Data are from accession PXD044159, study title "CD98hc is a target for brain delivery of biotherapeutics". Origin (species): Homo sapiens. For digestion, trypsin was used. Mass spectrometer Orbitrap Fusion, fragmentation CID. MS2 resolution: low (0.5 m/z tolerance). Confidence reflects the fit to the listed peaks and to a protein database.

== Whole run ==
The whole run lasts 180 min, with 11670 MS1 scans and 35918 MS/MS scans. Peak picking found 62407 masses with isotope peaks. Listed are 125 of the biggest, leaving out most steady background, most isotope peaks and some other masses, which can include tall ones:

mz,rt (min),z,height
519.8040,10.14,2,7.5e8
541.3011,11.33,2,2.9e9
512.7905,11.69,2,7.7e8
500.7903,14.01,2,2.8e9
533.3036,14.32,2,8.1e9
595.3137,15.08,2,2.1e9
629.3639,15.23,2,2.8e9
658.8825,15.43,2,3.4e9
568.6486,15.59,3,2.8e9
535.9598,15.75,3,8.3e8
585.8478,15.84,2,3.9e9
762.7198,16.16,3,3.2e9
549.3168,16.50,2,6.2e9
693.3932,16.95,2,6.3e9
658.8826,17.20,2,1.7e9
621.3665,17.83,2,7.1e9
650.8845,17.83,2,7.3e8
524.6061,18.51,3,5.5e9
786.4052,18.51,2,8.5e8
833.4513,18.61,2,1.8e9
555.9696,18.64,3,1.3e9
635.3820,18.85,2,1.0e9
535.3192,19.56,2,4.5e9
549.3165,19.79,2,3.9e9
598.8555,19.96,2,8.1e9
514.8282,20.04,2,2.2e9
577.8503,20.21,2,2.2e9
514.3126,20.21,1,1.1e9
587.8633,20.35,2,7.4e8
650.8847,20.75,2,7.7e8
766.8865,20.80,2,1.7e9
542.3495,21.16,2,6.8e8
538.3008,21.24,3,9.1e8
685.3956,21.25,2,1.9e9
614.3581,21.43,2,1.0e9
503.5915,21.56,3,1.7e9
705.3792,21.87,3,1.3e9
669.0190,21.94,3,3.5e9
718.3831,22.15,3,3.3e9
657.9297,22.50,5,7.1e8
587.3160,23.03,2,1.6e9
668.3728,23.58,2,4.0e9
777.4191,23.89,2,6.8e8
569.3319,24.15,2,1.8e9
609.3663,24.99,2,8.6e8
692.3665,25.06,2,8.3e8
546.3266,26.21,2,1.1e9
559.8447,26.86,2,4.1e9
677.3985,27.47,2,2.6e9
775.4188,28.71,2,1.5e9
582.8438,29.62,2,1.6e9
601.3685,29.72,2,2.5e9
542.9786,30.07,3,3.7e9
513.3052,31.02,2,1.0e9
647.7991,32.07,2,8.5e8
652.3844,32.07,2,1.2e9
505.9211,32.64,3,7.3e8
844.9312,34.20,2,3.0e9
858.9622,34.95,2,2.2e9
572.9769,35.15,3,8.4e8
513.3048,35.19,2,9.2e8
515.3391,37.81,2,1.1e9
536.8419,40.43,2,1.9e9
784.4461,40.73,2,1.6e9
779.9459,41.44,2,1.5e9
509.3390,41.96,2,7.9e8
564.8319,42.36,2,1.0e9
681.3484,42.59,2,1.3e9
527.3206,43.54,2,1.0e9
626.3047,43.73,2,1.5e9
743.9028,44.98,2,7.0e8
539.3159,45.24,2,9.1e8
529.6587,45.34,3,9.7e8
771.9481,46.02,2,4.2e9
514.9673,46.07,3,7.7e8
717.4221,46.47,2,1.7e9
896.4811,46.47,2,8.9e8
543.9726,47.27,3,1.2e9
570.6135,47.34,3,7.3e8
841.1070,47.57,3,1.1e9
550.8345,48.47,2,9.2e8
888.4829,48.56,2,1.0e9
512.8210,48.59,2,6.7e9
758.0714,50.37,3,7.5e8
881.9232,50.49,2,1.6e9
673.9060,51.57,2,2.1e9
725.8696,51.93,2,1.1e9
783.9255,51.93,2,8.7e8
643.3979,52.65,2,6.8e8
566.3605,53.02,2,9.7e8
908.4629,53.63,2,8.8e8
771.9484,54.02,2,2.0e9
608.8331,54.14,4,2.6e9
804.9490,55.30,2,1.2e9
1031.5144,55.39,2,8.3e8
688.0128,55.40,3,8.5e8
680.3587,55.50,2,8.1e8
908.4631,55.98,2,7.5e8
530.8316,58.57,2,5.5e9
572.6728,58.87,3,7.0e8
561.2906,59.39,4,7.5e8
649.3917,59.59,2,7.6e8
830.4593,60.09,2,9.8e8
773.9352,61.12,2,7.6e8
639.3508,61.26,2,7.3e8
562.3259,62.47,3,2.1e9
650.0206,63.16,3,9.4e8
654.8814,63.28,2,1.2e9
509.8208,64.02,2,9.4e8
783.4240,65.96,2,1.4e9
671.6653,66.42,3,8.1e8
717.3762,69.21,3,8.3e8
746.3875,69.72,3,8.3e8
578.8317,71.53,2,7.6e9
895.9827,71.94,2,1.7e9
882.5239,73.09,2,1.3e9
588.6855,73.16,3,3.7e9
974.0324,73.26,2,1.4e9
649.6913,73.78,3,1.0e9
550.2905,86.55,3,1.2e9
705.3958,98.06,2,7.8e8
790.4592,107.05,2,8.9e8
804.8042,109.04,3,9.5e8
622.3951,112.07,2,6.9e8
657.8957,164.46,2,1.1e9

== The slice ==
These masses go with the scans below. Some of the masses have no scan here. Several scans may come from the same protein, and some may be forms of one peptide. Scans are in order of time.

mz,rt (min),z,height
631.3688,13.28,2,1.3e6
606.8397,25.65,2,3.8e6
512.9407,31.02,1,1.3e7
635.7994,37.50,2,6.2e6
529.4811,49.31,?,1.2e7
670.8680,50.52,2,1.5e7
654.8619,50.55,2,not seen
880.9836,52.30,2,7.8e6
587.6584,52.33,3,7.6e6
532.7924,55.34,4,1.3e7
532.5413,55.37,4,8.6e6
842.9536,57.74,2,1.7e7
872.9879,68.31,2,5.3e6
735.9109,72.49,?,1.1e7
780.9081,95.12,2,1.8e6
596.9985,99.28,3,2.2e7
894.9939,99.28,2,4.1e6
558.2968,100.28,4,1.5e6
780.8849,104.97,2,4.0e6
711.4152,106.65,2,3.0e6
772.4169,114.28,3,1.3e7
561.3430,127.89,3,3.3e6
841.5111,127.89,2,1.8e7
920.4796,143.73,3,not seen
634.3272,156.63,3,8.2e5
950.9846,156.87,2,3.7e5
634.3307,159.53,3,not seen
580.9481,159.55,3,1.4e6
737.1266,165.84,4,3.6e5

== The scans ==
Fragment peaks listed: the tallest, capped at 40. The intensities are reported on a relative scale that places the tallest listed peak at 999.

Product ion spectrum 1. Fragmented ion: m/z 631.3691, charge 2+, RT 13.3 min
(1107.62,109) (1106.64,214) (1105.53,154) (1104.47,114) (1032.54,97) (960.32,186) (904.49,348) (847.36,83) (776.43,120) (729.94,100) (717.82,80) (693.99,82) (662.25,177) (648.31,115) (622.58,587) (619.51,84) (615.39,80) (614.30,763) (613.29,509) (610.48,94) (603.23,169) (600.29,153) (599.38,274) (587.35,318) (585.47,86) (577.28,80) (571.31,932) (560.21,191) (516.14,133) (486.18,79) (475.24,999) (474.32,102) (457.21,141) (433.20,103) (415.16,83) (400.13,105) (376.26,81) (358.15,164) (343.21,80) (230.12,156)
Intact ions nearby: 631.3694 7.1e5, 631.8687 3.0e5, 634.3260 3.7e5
What each peak is: [(358.15, "b1"), (376.26, "y1"), (415.16, "b2"), (433.20, "y2"), (486.18, "b3"), (614.30, "b5"), (615.39, "b5 isotope"), (622.58, "precursor-H2O 2+"), (648.31, "y4"), (776.43, "y6"), (847.36, "y7"), (904.49, "y8")]
Peptide: (+229.16)-QGAGATNGK(+229.16) [99%]

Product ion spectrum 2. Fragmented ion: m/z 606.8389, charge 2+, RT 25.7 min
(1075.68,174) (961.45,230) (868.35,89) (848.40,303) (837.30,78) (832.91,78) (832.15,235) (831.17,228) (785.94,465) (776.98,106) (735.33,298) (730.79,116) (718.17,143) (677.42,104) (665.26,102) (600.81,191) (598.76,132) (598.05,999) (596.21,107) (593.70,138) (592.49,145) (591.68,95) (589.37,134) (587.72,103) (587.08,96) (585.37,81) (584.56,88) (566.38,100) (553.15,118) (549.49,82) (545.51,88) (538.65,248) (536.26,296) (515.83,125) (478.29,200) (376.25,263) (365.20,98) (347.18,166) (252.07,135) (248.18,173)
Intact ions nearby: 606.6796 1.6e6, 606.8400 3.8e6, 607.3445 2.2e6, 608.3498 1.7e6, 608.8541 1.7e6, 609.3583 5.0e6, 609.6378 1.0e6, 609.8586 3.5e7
What each peak is: [(252.07, "b2"), (347.18, "b3-H2O"), (365.20, "b3"), (376.25, "y1"), (478.29, "b4"), (536.26, "y2"), (589.37, "y3-H2O or b5-NH3"), (598.05, "precursor-H2O 2+"), (677.42, "b6"), (735.33, "y4"), (837.30, "b7"), (848.40, "y5"), (961.45, "y6"), (1075.68, "y7")]
Peptide: HNLLQAC(+57.02)K(+229.16) [99%]

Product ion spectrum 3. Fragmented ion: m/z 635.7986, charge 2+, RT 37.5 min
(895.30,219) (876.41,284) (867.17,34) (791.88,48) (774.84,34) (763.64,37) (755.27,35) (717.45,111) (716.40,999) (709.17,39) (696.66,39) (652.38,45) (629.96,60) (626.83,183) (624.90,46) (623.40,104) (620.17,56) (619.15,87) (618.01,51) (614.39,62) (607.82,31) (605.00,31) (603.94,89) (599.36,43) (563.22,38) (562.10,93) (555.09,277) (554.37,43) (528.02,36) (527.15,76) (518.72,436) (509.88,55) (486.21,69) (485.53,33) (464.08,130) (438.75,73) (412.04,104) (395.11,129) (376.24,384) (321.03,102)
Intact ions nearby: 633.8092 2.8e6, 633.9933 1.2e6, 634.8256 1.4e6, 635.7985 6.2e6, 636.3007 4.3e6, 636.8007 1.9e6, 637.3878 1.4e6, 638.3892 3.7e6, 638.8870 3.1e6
What each peak is: [(376.24, "y1"), (395.11, "b3"), (438.75, "y5 2+"), (518.72, "y6 2+"), (527.15, "a4"), (554.37, "y7 2+"), (555.09, "b4"), (626.83, "precursor-H2O 2+"), (709.17, "b6"), (716.40, "y4"), (717.45, "y4 isotope"), (876.41, "y5"), (895.30, "b7")]
Peptide: YAC(+57.02)C(+57.02)PGWK(+229.16) [99%]

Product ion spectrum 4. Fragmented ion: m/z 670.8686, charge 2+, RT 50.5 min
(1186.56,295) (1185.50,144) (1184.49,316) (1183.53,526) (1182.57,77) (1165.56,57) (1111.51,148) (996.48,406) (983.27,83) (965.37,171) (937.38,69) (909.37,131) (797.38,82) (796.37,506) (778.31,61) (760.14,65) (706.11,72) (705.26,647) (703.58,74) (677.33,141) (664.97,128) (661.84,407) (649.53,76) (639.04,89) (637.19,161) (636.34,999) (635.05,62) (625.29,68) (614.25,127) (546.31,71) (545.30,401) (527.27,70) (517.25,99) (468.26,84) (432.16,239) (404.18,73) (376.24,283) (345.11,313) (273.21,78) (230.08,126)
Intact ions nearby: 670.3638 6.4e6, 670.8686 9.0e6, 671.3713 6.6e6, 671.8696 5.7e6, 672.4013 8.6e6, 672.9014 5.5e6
What each peak is: [(345.11, "b1"), (376.24, "y1"), (404.18, "a2"), (432.16, "b2"), (517.25, "a3"), (527.27, "b3-H2O"), (545.30, "b3"), (546.31, "b3 isotope"), (636.34, "y3"), (637.19, "y3 isotope"), (661.84, "precursor-H2O 2+"), (677.33, "a4"), (705.26, "b4"), (706.11, "b4 isotope"), (778.31, "y4-H2O"), (796.37, "y4"), (797.38, "y4 isotope"), (909.37, "y5"), (937.38, "a6"), (965.37, "b6"), (996.48, "y6")]
Peptide: (+229.16)-DSLC(+57.02)PYK(+229.16) [99%]

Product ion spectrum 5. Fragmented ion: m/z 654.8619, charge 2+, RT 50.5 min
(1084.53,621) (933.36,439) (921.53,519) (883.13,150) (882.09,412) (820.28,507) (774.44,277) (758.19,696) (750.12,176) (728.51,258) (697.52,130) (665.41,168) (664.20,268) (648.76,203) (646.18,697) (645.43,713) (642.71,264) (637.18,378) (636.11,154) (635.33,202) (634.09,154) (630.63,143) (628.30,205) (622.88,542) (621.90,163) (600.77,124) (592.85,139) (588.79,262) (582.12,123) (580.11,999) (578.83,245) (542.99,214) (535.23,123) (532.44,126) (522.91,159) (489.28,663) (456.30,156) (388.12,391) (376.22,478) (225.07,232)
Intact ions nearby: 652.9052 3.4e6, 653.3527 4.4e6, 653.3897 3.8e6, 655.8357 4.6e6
What each peak is: [(225.07, "b2"), (376.22, "y1"), (388.12, "b3"), (489.28, "y2"), (535.23, "b4"), (542.99, "y7 2+"), (628.30, "y4-NH3"), (645.43, "y4"), (664.20, "b5"), (774.44, "y5"), (820.28, "b7"), (921.53, "y6"), (933.36, "b8"), (1084.53, "y7")]
Peptide: SHYFEGVLK(+229.16) [99%]

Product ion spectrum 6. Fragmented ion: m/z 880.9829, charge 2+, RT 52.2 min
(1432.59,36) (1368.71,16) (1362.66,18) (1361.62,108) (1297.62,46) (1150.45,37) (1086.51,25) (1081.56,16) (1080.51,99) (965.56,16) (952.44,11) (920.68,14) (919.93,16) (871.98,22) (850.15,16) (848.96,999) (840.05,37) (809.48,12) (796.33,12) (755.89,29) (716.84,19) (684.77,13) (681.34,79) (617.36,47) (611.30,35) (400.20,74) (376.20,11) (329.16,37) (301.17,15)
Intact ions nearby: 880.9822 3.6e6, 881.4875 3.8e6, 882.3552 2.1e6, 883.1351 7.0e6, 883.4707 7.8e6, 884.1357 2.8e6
What each peak is: [(301.17, "a1"), (329.16, "b1"), (376.20, "y1"), (400.20, "b2"), (611.30, "b4"), (681.34, "y4"), (796.33, "y5"), (809.48, "b6"), (871.98, "precursor-H2O 2+"), (965.56, "b8"), (1080.51, "b9"), (1081.56, "b9 isotope"), (1361.62, "y11"), (1362.66, "y11 isotope"), (1432.59, "y12")]
Peptide: (+229.16)-VAPNPTGVDSAM(+15.99)K(+229.16) [99%]

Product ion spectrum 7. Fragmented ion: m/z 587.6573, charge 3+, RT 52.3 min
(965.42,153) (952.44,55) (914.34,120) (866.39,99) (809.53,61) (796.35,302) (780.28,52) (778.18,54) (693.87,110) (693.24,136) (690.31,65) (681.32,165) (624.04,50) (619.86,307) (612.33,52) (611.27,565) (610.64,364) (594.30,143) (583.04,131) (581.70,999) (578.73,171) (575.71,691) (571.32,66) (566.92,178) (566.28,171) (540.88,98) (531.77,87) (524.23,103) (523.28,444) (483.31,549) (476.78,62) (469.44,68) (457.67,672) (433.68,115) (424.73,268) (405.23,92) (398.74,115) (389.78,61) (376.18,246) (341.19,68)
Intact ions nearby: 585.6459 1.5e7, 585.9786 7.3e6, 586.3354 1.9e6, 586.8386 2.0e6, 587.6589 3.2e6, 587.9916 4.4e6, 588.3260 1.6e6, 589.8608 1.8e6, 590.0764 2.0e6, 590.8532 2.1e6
Same neutral mass as scan 6, in a different charge state and at about the same time. The peaks in common include scan 6's b4, b6, b8, y1, y4 and y5.
What each peak is: [(341.19, "y4 2+"), (376.18, "y1"), (398.74, "y5 2+"), (405.23, "b6 2+"), (424.73, "b7-H2O 2+"), (433.68, "b7 2+"), (476.78, "y7 2+"), (483.31, "b8 2+"), (523.28, "y2"), (524.23, "y2 isotope"), (531.77, "b9-H2O 2+"), (540.88, "b9 2+"), (566.92, "y9-H2O 2+"), (575.71, "y9 2+"), (581.70, "precursor-H2O 3+"), (594.30, "y3"), (611.27, "b4"), (612.33, "b4 isotope"), (619.86, "b11 2+"), (681.32, "y4"), (690.31, "b5-H2O"), (693.24, "b12 2+"), (796.35, "y5"), (809.53, "b6"), (866.39, "b7"), (952.44, "y7"), (965.42, "b8")]
Peptide: (+229.16)-VAPNPTGVDSAM(+15.99)K(+229.16) [99%]

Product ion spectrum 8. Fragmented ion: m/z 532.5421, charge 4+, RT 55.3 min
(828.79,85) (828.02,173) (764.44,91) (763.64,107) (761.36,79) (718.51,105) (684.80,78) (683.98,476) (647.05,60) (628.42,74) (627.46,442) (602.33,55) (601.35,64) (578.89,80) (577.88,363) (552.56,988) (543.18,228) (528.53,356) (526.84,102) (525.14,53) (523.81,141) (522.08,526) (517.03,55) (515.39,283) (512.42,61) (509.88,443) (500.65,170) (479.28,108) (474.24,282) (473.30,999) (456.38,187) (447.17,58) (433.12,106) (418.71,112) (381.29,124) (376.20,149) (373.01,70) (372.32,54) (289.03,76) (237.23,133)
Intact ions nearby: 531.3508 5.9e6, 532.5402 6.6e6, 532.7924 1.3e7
What each peak is: [(237.23, "y2 2+"), (376.20, "y1"), (381.29, "y4 2+"), (418.71, "b8 3+"), (456.38, "y2-NH3 or b9 3+"), (473.30, "y2"), (474.24, "y2 isotope"), (515.39, "b2"), (552.56, "b11 3+"), (577.88, "b7 2+"), (601.35, "y3"), (627.46, "b8 2+"), (683.98, "b9 2+"), (761.36, "y4"), (828.02, "b11 2+")]
Peptide: (+229.16)-ERLEEMHVLC(+57.02)QPK(+229.16) [99%]

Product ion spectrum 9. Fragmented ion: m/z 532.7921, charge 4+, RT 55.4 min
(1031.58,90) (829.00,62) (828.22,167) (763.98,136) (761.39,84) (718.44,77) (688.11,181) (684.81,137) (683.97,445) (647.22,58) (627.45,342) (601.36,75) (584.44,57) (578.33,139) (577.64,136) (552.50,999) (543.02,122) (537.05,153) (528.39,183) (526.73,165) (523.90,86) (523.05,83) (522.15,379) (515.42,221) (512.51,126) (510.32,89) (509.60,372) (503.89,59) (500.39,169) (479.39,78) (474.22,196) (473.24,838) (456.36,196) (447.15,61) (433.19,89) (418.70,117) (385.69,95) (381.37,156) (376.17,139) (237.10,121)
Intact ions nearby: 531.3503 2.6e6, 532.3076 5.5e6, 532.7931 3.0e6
What each peak is: [(237.10, "y2 2+"), (376.17, "y1"), (381.37, "y4 2+"), (385.69, "b7 3+"), (418.70, "b8 3+"), (456.36, "b9 3+ or y2-NH3"), (473.24, "y2"), (474.22, "y2 isotope"), (500.39, "b6-H2O 2+"), (509.60, "b6 2+ or b10 3+"), (515.42, "b2"), (552.50, "b11 3+"), (577.64, "b7 2+"), (601.36, "y3"), (627.45, "b8 2+"), (683.97, "b9 2+"), (761.39, "y4"), (763.98, "b10 2+"), (828.22, "b11 2+")]
Peptide: (+229.16)-ERLEEMHVLC(+57.02)QPK(+229.16) with an M+1 precursor [99%]

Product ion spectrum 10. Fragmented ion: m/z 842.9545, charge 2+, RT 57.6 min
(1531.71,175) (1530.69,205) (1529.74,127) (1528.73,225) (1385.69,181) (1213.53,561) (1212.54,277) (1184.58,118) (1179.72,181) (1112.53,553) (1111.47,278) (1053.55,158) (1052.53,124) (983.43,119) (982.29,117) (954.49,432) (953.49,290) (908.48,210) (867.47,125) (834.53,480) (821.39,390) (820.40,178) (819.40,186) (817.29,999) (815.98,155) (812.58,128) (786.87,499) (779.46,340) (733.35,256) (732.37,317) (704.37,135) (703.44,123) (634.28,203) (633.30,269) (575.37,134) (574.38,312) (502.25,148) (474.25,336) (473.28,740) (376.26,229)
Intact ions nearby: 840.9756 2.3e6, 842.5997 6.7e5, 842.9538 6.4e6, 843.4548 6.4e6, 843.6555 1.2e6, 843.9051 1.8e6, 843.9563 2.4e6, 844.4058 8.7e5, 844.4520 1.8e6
What each peak is: [(502.25, "b4"), (812.58, "b7"), (1053.55, "b10")]
Peptide: (+229.16)-SAGGRPGSGPQLGTGR with an M+1 precursor [20%]; alternatively (+229.16)-ATDGHRGQC(+57.02)PK(+229.16) [20%]; alternatively (+229.16)-SAGGRPGSGPQ(+0.98)LGTGR [10%]

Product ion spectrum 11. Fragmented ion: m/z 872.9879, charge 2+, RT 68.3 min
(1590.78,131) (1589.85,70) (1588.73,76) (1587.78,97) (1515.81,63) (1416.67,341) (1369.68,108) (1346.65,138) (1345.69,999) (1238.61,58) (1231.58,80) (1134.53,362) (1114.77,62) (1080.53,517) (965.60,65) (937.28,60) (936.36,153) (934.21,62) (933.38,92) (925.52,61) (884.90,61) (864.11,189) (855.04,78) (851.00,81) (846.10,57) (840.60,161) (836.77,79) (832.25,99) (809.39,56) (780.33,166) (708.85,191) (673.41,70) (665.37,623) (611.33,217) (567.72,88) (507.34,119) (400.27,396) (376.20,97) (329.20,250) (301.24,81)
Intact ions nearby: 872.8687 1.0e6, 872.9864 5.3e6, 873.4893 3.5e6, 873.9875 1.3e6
Against scan 7, the neutral mass is about 15.99 Da lighter. Shared peaks include that scan's b4, b6, b8 and y1. Shifted by that mass, divided by the ion's charge: that scan's y2 to 507.34, y4 to 665.37, y5 to 780.33, y7 to 936.36, y9 2+ to 567.72.
What each peak is: [(301.24, "a1"), (329.20, "b1"), (376.20, "y1"), (400.27, "b2"), (507.34, "y2"), (567.72, "y9 2+"), (611.33, "b4"), (665.37, "y4"), (673.41, "y11 2+"), (708.85, "y12 2+"), (780.33, "y5"), (809.39, "b6"), (864.11, "precursor-H2O 2+"), (936.36, "y7"), (937.28, "y7 isotope"), (965.60, "b8"), (1080.53, "b9"), (1134.53, "y9"), (1231.58, "y10-NH3"), (1238.61, "b11"), (1345.69, "y11"), (1346.65, "y11 isotope"), (1369.68, "b12"), (1416.67, "y12")]
Peptide: (+229.16)-VAPNPTGVDSAMK(+229.16) [99%]

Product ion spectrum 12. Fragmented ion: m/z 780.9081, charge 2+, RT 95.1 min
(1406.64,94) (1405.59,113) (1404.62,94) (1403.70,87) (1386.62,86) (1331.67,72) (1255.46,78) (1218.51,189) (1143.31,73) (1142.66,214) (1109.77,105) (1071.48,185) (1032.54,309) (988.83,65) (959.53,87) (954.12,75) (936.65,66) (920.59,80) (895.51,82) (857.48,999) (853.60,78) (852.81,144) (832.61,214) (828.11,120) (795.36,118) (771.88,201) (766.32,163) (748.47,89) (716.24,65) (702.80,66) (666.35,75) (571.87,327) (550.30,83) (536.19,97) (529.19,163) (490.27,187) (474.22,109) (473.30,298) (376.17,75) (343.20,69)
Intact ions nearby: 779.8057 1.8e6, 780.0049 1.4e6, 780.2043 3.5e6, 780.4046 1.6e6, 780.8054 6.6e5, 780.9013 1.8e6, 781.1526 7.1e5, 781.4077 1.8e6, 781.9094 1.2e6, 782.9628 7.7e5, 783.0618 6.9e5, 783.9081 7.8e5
What each peak is: [(343.20, "b1"), (473.30, "y4-NH3"), (474.22, "y4-NH3 isotope"), (490.27, "y4"), (529.19, "b3"), (536.19, "b7 2+"), (571.87, "b8 2+"), (666.35, "b4"), (766.32, "y6"), (771.88, "precursor-H2O 2+"), (795.36, "b5"), (895.51, "y7"), (1032.54, "y8"), (1071.48, "b7"), (1142.66, "b8"), (1218.51, "y10"), (1255.46, "b9"), (1386.62, "b10")]
Peptide: (+229.16)-LGEHEFEALMR [99%]

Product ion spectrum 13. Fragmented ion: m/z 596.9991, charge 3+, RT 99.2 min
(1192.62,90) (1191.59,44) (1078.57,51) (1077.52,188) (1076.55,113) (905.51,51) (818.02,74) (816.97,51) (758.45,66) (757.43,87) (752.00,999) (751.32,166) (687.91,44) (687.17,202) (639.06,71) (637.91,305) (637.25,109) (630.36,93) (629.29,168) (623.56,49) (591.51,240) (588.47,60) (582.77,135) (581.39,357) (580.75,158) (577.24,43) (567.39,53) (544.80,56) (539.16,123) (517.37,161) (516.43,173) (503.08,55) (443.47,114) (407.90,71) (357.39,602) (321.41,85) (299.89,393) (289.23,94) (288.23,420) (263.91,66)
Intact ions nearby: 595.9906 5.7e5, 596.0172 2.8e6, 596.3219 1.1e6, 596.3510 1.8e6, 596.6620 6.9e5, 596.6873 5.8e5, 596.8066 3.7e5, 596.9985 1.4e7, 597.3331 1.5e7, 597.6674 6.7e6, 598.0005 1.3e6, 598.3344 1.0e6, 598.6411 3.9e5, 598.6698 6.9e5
What each peak is: [(288.23, "y2"), (299.89, "b3 2+"), (357.39, "b4 2+"), (407.90, "b5 2+"), (443.47, "b6 2+"), (516.43, "y4"), (539.16, "y9 2+"), (580.75, "b8 2+"), (629.29, "y5"), (637.25, "b9 2+"), (687.17, "b10 2+"), (751.32, "b11 2+"), (757.43, "y6"), (1076.55, "y9"), (1191.59, "y10")]
Peptide: (+229.16)-RPDDTAFQIVELR [99%]

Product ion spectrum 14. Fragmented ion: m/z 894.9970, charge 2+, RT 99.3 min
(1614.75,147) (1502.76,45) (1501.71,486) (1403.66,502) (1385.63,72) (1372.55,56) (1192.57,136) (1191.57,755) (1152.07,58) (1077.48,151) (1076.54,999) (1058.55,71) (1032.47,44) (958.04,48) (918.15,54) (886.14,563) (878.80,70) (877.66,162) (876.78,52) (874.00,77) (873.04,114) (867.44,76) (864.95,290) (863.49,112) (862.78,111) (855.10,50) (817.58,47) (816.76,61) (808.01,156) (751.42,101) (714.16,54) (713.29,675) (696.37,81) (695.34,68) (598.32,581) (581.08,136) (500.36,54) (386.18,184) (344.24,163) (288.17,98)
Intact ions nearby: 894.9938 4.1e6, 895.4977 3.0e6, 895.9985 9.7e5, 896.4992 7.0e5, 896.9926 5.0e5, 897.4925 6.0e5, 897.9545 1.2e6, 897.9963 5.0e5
Same neutral mass as scan 13, at another charge and at about the same time. Shared peaks include scan 13's b11 2+, y2, y9 and y10.
What each peak is: [(288.17, "y2"), (386.18, "b1"), (581.08, "b8 2+ or b3-NH3"), (598.32, "b3"), (695.34, "b4-H2O"), (696.37, "b4-NH3"), (713.29, "b4"), (714.16, "b4 isotope"), (751.42, "b11 2+"), (808.01, "b12 2+"), (867.44, "b6-H2O"), (886.14, "precursor-H2O 2+"), (1032.47, "b7"), (1058.55, "y9-H2O"), (1076.54, "y9"), (1077.48, "y9 isotope"), (1191.57, "y10"), (1192.57, "y10 isotope"), (1372.55, "b10"), (1385.63, "y12-H2O"), (1403.66, "y12"), (1501.71, "b11"), (1502.76, "b11 isotope"), (1614.75, "b12")]
Peptide: (+229.16)-RPDDTAFQIVELR [99%]

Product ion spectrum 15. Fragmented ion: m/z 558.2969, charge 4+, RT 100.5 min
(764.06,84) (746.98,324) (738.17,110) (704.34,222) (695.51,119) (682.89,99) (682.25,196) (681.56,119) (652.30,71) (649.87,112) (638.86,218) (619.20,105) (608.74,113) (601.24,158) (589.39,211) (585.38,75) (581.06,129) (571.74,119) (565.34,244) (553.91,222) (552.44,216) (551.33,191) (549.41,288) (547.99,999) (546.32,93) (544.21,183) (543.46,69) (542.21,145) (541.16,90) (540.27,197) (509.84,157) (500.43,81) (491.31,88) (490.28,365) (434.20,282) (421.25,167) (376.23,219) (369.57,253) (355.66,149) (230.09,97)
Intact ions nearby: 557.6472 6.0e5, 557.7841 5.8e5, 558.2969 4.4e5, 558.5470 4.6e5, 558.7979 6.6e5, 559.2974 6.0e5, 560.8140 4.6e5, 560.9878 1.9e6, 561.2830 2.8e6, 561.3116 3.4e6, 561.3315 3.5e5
What each peak is: [(376.23, "y1"), (421.25, "y5 2+"), (434.20, "b6 2+"), (490.28, "y2"), (491.31, "y2 isotope"), (544.21, "b3 or y11 3+"), (547.99, "b12 3+"), (551.33, "y7 2+"), (553.91, "precursor-H2O 4+"), (565.34, "b8 2+"), (589.39, "y3"), (601.24, "b4 or y13 3+"), (608.74, "y8 2+"), (638.86, "b9 2+ or y14 3+"), (682.25, "y9 2+"), (695.51, "b10 2+"), (704.34, "y4"), (746.98, "y10 2+"), (764.06, "b11 2+")]
Peptide: (+229.16)-SLNGHEFDFIHDVNK(+229.16) [99%]

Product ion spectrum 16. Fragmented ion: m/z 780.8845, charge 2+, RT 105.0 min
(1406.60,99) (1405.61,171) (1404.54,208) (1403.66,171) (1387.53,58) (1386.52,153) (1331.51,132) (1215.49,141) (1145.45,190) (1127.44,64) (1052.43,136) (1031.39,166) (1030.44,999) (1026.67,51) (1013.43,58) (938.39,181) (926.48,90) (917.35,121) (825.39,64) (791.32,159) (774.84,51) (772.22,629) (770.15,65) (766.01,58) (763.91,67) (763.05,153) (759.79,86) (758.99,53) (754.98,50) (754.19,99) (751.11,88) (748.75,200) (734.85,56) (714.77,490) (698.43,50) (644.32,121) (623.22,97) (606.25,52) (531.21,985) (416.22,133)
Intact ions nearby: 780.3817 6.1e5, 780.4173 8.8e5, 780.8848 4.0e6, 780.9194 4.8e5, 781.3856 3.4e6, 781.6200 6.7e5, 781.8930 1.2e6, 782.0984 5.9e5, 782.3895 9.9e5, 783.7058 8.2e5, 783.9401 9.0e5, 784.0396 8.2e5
What each peak is: [(416.22, "b2"), (531.21, "b3"), (606.25, "y5-NH3"), (623.22, "y5"), (644.32, "b4"), (770.15, "y6"), (772.22, "precursor-H2O 2+"), (791.32, "b5"), (917.35, "y7"), (938.39, "b6"), (1013.43, "y8-NH3"), (1030.44, "y8"), (1031.39, "y8 isotope"), (1052.43, "b7"), (1127.44, "y9-H2O"), (1145.45, "y9"), (1215.49, "b8"), (1386.52, "b10"), (1387.53, "b10 isotope")]
Peptide: (+229.16)-GEDLFFNYGNR [99%]

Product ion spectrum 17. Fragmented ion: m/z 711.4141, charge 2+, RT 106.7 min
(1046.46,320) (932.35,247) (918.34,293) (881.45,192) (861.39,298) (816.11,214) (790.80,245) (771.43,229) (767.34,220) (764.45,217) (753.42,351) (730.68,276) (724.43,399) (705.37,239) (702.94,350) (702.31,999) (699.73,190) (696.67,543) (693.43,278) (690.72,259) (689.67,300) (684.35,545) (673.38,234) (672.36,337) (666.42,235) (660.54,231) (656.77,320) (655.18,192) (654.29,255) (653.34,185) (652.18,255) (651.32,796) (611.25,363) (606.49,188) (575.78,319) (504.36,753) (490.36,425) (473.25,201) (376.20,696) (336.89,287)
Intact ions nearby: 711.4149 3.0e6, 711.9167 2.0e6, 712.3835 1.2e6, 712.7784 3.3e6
What each peak is: [(376.20, "y1"), (504.36, "y2"), (575.78, "y8 2+"), (611.25, "y9 2+"), (651.32, "y3"), (652.18, "y3 isotope"), (702.31, "precursor-H2O 2+"), (764.45, "y4"), (771.43, "b8"), (918.34, "b9"), (1046.46, "b10")]
Peptide: TVALDGTLFQK(+229.16) [99%]

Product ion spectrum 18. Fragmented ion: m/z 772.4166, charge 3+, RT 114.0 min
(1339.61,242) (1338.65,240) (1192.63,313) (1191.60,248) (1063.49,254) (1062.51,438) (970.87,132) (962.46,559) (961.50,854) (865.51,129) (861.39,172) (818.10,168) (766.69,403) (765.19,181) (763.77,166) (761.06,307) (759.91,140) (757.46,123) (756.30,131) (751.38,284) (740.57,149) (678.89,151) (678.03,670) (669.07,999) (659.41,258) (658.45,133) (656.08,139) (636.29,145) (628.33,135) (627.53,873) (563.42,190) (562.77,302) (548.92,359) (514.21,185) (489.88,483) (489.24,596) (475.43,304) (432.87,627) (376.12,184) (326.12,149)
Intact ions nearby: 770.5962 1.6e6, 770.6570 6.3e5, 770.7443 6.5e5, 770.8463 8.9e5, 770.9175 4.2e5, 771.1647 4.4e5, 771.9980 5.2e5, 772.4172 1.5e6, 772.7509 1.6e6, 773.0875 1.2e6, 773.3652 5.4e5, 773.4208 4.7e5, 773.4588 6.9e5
What each peak is: [(326.12, "b4 2+"), (432.87, "b6 2+ or y7 2+"), (489.24, "b7 2+"), (514.21, "b3"), (562.77, "b8 2+"), (627.53, "b9 2+"), (636.29, "y5"), (678.03, "b10 2+"), (766.69, "precursor-H2O 3+"), (961.50, "y8"), (962.46, "y8 isotope"), (1062.51, "y9"), (1063.49, "y9 isotope"), (1191.60, "y10"), (1338.65, "y11"), (1339.61, "y11 isotope")]
Peptide: (+229.16)-NAVHVNLFETPVEAQYVR [99%]

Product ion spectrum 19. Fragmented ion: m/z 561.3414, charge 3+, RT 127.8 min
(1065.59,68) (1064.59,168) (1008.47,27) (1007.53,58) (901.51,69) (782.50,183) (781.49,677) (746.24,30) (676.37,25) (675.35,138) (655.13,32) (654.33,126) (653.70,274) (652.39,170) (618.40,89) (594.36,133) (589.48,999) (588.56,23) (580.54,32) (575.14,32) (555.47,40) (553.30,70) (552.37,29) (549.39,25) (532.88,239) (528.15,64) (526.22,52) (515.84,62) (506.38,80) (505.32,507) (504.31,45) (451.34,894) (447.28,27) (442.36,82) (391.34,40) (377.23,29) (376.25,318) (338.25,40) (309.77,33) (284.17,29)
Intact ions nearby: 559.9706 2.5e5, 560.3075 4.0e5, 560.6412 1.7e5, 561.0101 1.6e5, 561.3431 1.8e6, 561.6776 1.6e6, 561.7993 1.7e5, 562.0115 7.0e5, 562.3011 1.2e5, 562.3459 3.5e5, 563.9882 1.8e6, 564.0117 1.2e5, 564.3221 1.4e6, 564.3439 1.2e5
What each peak is: [(309.77, "y3 2+"), (338.25, "y4 2+"), (376.25, "y1"), (377.23, "y1 isotope"), (391.34, "b5 2+"), (442.36, "y6-H2O 2+"), (451.34, "y6 2+"), (504.31, "b7 2+"), (505.32, "y2"), (506.38, "y2 isotope"), (515.84, "y7 2+"), (532.88, "b8 2+"), (553.30, "b3"), (589.48, "b9 2+"), (618.40, "y3"), (652.39, "b4"), (653.70, "b10 2+"), (675.35, "y4"), (676.37, "y4 isotope"), (781.49, "b5"), (782.50, "b5 isotope"), (901.51, "y6"), (1007.53, "b7"), (1008.47, "b7 isotope"), (1064.59, "b8"), (1065.59, "b8 isotope")]
Peptide: (+229.16)-PLLVEPEGLEK(+229.16) [90%]; alternatively (+229.16)-FQLK(+229.16)ESDK(+229.16) [5%]

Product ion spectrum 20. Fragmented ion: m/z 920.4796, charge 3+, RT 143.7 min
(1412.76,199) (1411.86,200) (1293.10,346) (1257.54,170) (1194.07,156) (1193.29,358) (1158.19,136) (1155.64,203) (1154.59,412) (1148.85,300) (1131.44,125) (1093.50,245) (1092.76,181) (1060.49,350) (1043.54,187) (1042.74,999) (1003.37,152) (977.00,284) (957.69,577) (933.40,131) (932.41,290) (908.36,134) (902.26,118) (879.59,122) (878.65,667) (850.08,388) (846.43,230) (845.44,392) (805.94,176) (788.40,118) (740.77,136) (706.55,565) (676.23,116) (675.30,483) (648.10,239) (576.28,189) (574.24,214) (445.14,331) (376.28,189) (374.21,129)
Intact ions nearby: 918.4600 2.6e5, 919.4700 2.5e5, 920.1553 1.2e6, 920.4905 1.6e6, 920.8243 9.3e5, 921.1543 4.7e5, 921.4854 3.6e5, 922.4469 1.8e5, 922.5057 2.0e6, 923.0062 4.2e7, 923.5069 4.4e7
What each peak is: [(374.21, "y3"), (445.14, "y4"), (574.24, "y5"), (675.30, "y6"), (676.23, "y6 isotope"), (788.40, "y7"), (805.94, "b14-H2O 2+"), (845.44, "y8"), (846.43, "y8 isotope"), (878.65, "b16 2+"), (902.26, "y19 2+"), (932.41, "y9"), (933.40, "y9 isotope"), (1003.37, "y10"), (1042.74, "b20 2+"), (1060.49, "y11"), (1093.50, "b21 2+"), (1131.44, "y12"), (1158.19, "b22 2+"), (1193.29, "b23 2+"), (1257.54, "b24 2+"), (1293.10, "b25 2+")]
Peptide: (+229.16)-Q(+0.98)LPTSEAVVSAVSEAGASGITEAQAR [95%]

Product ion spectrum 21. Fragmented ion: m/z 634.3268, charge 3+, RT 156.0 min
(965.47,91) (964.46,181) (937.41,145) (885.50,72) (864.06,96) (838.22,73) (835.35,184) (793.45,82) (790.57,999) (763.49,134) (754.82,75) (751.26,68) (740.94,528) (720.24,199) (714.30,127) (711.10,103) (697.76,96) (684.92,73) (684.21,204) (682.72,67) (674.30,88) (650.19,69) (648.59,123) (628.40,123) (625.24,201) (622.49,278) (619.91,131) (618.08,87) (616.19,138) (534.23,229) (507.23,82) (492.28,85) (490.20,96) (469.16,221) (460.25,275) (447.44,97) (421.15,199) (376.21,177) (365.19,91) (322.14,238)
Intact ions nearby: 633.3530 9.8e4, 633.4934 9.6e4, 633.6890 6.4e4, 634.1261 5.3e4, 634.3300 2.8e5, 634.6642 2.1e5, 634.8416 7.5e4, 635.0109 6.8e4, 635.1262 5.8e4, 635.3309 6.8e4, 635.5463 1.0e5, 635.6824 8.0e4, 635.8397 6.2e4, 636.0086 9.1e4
What each peak is: [(322.14, "y2"), (421.15, "y3"), (490.20, "b2"), (534.23, "y4"), (619.91, "b9 2+"), (628.40, "precursor-H2O 3+"), (684.21, "b10 2+"), (720.24, "y6"), (740.94, "b11 2+"), (751.26, "b4"), (790.57, "b12 2+"), (835.35, "y7"), (838.22, "b5"), (864.06, "b13 2+"), (937.41, "b6"), (964.46, "y8"), (965.47, "y8 isotope")]
Peptide: (+229.16)-FLTC(+57.02)SVEDGELVFR [99%]

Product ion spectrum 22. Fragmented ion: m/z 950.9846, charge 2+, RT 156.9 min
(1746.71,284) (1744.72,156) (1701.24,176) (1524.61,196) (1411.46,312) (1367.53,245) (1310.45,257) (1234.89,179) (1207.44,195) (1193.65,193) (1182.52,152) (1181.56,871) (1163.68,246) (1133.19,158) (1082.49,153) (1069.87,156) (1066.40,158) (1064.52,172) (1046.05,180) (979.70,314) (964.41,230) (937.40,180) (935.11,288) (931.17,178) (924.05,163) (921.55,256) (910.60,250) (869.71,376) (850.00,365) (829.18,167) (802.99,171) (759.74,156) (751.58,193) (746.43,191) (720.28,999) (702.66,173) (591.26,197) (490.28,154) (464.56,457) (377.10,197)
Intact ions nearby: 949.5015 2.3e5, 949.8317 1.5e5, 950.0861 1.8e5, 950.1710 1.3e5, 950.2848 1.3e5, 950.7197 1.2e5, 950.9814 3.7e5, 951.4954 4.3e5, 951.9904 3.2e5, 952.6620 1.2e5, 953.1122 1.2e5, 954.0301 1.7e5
The same neutral mass as scan 21, in a different charge state. The peaks in common include scan 21's b2, b6, y6 and y8.
What each peak is: [(377.10, "b1"), (490.28, "b2"), (591.26, "b3"), (720.28, "y6"), (937.40, "b6"), (964.41, "y8"), (1066.40, "b7"), (1181.56, "b8"), (1182.52, "b8 isotope"), (1310.45, "y11"), (1367.53, "b10"), (1411.46, "y12"), (1524.61, "y13")]
Peptide: (+229.16)-FLTC(+57.02)SVEDGELVFR [99%]

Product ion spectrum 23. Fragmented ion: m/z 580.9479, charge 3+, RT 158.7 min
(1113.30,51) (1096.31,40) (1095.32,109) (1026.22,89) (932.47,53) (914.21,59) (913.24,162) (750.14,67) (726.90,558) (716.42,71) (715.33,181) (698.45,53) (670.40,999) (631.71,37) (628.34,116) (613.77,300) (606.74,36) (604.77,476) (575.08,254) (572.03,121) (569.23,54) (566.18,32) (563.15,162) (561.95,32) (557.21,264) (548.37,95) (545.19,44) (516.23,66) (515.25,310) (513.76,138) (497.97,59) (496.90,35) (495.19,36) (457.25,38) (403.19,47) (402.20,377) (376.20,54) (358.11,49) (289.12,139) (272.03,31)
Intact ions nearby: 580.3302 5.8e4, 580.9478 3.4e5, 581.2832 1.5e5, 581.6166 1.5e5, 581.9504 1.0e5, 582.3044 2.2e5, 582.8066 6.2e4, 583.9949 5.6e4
What each peak is: [(457.25, "b7 2+"), (515.25, "b3"), (516.23, "b3 isotope"), (545.19, "y9 2+"), (575.08, "precursor-H2O 3+"), (604.77, "y10-H2O 2+"), (613.77, "y10 2+"), (913.24, "b7"), (914.21, "b7 isotope")]
Peptide: (+229.16)-GLDHSSSWQDHSR [90%]

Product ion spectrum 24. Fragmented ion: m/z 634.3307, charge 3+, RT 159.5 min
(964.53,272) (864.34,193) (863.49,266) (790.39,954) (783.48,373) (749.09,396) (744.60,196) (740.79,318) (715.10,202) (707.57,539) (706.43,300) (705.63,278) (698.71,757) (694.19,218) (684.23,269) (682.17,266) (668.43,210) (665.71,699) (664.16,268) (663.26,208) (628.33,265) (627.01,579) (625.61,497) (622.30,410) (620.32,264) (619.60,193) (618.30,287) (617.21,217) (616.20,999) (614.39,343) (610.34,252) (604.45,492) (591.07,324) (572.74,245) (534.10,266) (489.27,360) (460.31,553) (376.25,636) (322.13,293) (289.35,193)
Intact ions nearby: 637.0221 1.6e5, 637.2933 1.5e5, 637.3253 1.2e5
The same precursor as scan 21, but 4 min later. Shared peaks include that scan's b9 2+, b10 2+, b11 2+, b12 2+, y2 and y8.
What each peak is: [(322.13, "y2"), (534.10, "y4 or b7 2+"), (591.07, "b8 2+ or b3"), (619.60, "b9 2+"), (628.33, "precursor-H2O 3+"), (663.26, "y5"), (684.23, "b10 2+"), (706.43, "y12 2+"), (740.79, "b11 2+"), (790.39, "b12 2+"), (964.53, "y8")]
Peptide: (+229.16)-FLTC(+57.02)SVEDGELVFR [90%]

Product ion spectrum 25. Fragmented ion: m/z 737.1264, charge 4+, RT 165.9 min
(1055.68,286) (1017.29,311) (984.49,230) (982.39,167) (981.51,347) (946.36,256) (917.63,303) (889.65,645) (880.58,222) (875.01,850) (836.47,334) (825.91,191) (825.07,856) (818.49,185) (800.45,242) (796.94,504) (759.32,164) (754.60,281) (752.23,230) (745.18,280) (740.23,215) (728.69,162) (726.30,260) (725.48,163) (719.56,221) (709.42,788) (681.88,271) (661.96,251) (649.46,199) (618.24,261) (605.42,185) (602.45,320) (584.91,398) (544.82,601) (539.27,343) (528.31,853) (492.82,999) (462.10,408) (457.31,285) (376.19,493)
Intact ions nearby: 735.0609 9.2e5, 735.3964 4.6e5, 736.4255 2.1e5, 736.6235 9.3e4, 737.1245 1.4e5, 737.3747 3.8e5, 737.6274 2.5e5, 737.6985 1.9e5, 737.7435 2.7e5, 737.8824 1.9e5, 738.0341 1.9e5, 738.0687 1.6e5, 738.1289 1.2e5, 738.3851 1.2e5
What each peak is: [(602.45, "y10 2+"), (709.42, "y12 2+"), (726.30, "y6"), (745.18, "y13 2+"), (800.45, "b5"), (825.07, "y14 2+"), (836.47, "y7-H2O"), (880.58, "y15-H2O 2+"), (889.65, "y15 2+"), (946.36, "y16 2+"), (981.51, "y17 2+"), (984.49, "b7"), (1017.29, "y18 2+"), (1055.68, "b8")]
Peptide: (+229.16)-LDQDVLAALEC(+57.02)ADVDPHQFPAVHR [90%]

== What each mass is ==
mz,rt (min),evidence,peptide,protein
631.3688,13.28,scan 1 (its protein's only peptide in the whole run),(+229.16)-QGAGATNGK(+229.16),PCP4 (rests on one peptide)
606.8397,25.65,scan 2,HNLLQAC(+57.02)K(+229.16),SMC1A
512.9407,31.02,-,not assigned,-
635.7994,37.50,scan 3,YAC(+57.02)C(+57.02)PGWK(+229.16),EGFL7
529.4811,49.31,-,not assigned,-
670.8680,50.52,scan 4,(+229.16)-DSLC(+57.02)PYK(+229.16),EOGT
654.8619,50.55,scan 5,SHYFEGVLK(+229.16),PRKAG1
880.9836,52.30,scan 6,(+229.16)-VAPNPTGVDSAM(+15.99)K(+229.16),EGFL7
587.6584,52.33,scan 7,(+229.16)-VAPNPTGVDSAM(+15.99)K(+229.16),EGFL7
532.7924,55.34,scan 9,(+229.16)-ERLEEMHVLC(+57.02)QPK(+229.16) with an M+1 precursor,EOGT
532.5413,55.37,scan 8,(+229.16)-ERLEEMHVLC(+57.02)QPK(+229.16),EOGT
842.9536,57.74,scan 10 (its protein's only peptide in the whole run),(+229.16)-SAGGRPGSGPQLGTGR with an M+1 precursor (only a guess),"GIPC1, if the peptide is right (rests on one peptide)"
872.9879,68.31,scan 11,(+229.16)-VAPNPTGVDSAMK(+229.16),EGFL7
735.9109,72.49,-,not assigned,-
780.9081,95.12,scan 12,(+229.16)-LGEHEFEALMR,ADD2
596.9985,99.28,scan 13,(+229.16)-RPDDTAFQIVELR,SUN1
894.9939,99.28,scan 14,(+229.16)-RPDDTAFQIVELR,SUN1
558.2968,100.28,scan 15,(+229.16)-SLNGHEFDFIHDVNK(+229.16),MFGE8
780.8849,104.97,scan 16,(+229.16)-GEDLFFNYGNR,MRC1
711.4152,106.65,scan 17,TVALDGTLFQK(+229.16),SMC1A
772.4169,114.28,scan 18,(+229.16)-NAVHVNLFETPVEAQYVR,MFGE8
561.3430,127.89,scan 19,(+229.16)-PLLVEPEGLEK(+229.16),A2M
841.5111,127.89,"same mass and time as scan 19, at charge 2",(+229.16)-PLLVEPEGLEK(+229.16),A2M
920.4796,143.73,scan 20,(+229.16)-Q(+0.98)LPTSEAVVSAVSEAGASGITEAQAR,SUN1
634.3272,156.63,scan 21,(+229.16)-FLTC(+57.02)SVEDGELVFR,PHYHIP
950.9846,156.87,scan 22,(+229.16)-FLTC(+57.02)SVEDGELVFR,PHYHIP
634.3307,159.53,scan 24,(+229.16)-FLTC(+57.02)SVEDGELVFR,PHYHIP
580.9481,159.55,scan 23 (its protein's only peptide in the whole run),(+229.16)-GLDHSSSWQDHSR,CEP128 (rests on one peptide)
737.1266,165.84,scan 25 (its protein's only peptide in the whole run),(+229.16)-LDQDVLAALEC(+57.02)ADVDPHQFPAVHR,ANKLE2 (rests on one peptide)

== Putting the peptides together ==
- Scans 2 and 17: 2 peptides of Structural maintenance of chromosomes protein 1A (SMC1A, Q14683). These scans cover residues 638-648 and 927-934 of its 1233 residues.
- Scans 3, 6, 7 and 11: 2 peptides of Epidermal growth factor-like protein 7 (EGFL7, Q9UHF1). These scans cover residues 86-93 and 185-197 of its 273 residues.
- Scans 4, 8 and 9: 2 peptides of EGF domain-specific O-linked N-acetylglucosamine transferase (EOGT, Q5NDL2). These scans cover residues 64-70 and 126-138 of its 527 residues.
- Scans 13, 14 and 20: 2 peptides of SUN domain-containing protein 1 (SUN1, O94901). These scans cover residues 571-596 and 749-761 of its 785 residues.
- Scans 15 and 18: 2 peptides of Lactadherin (MFGE8, Q08431). These scans cover residues 163-177 and 189-206 of its 387 residues.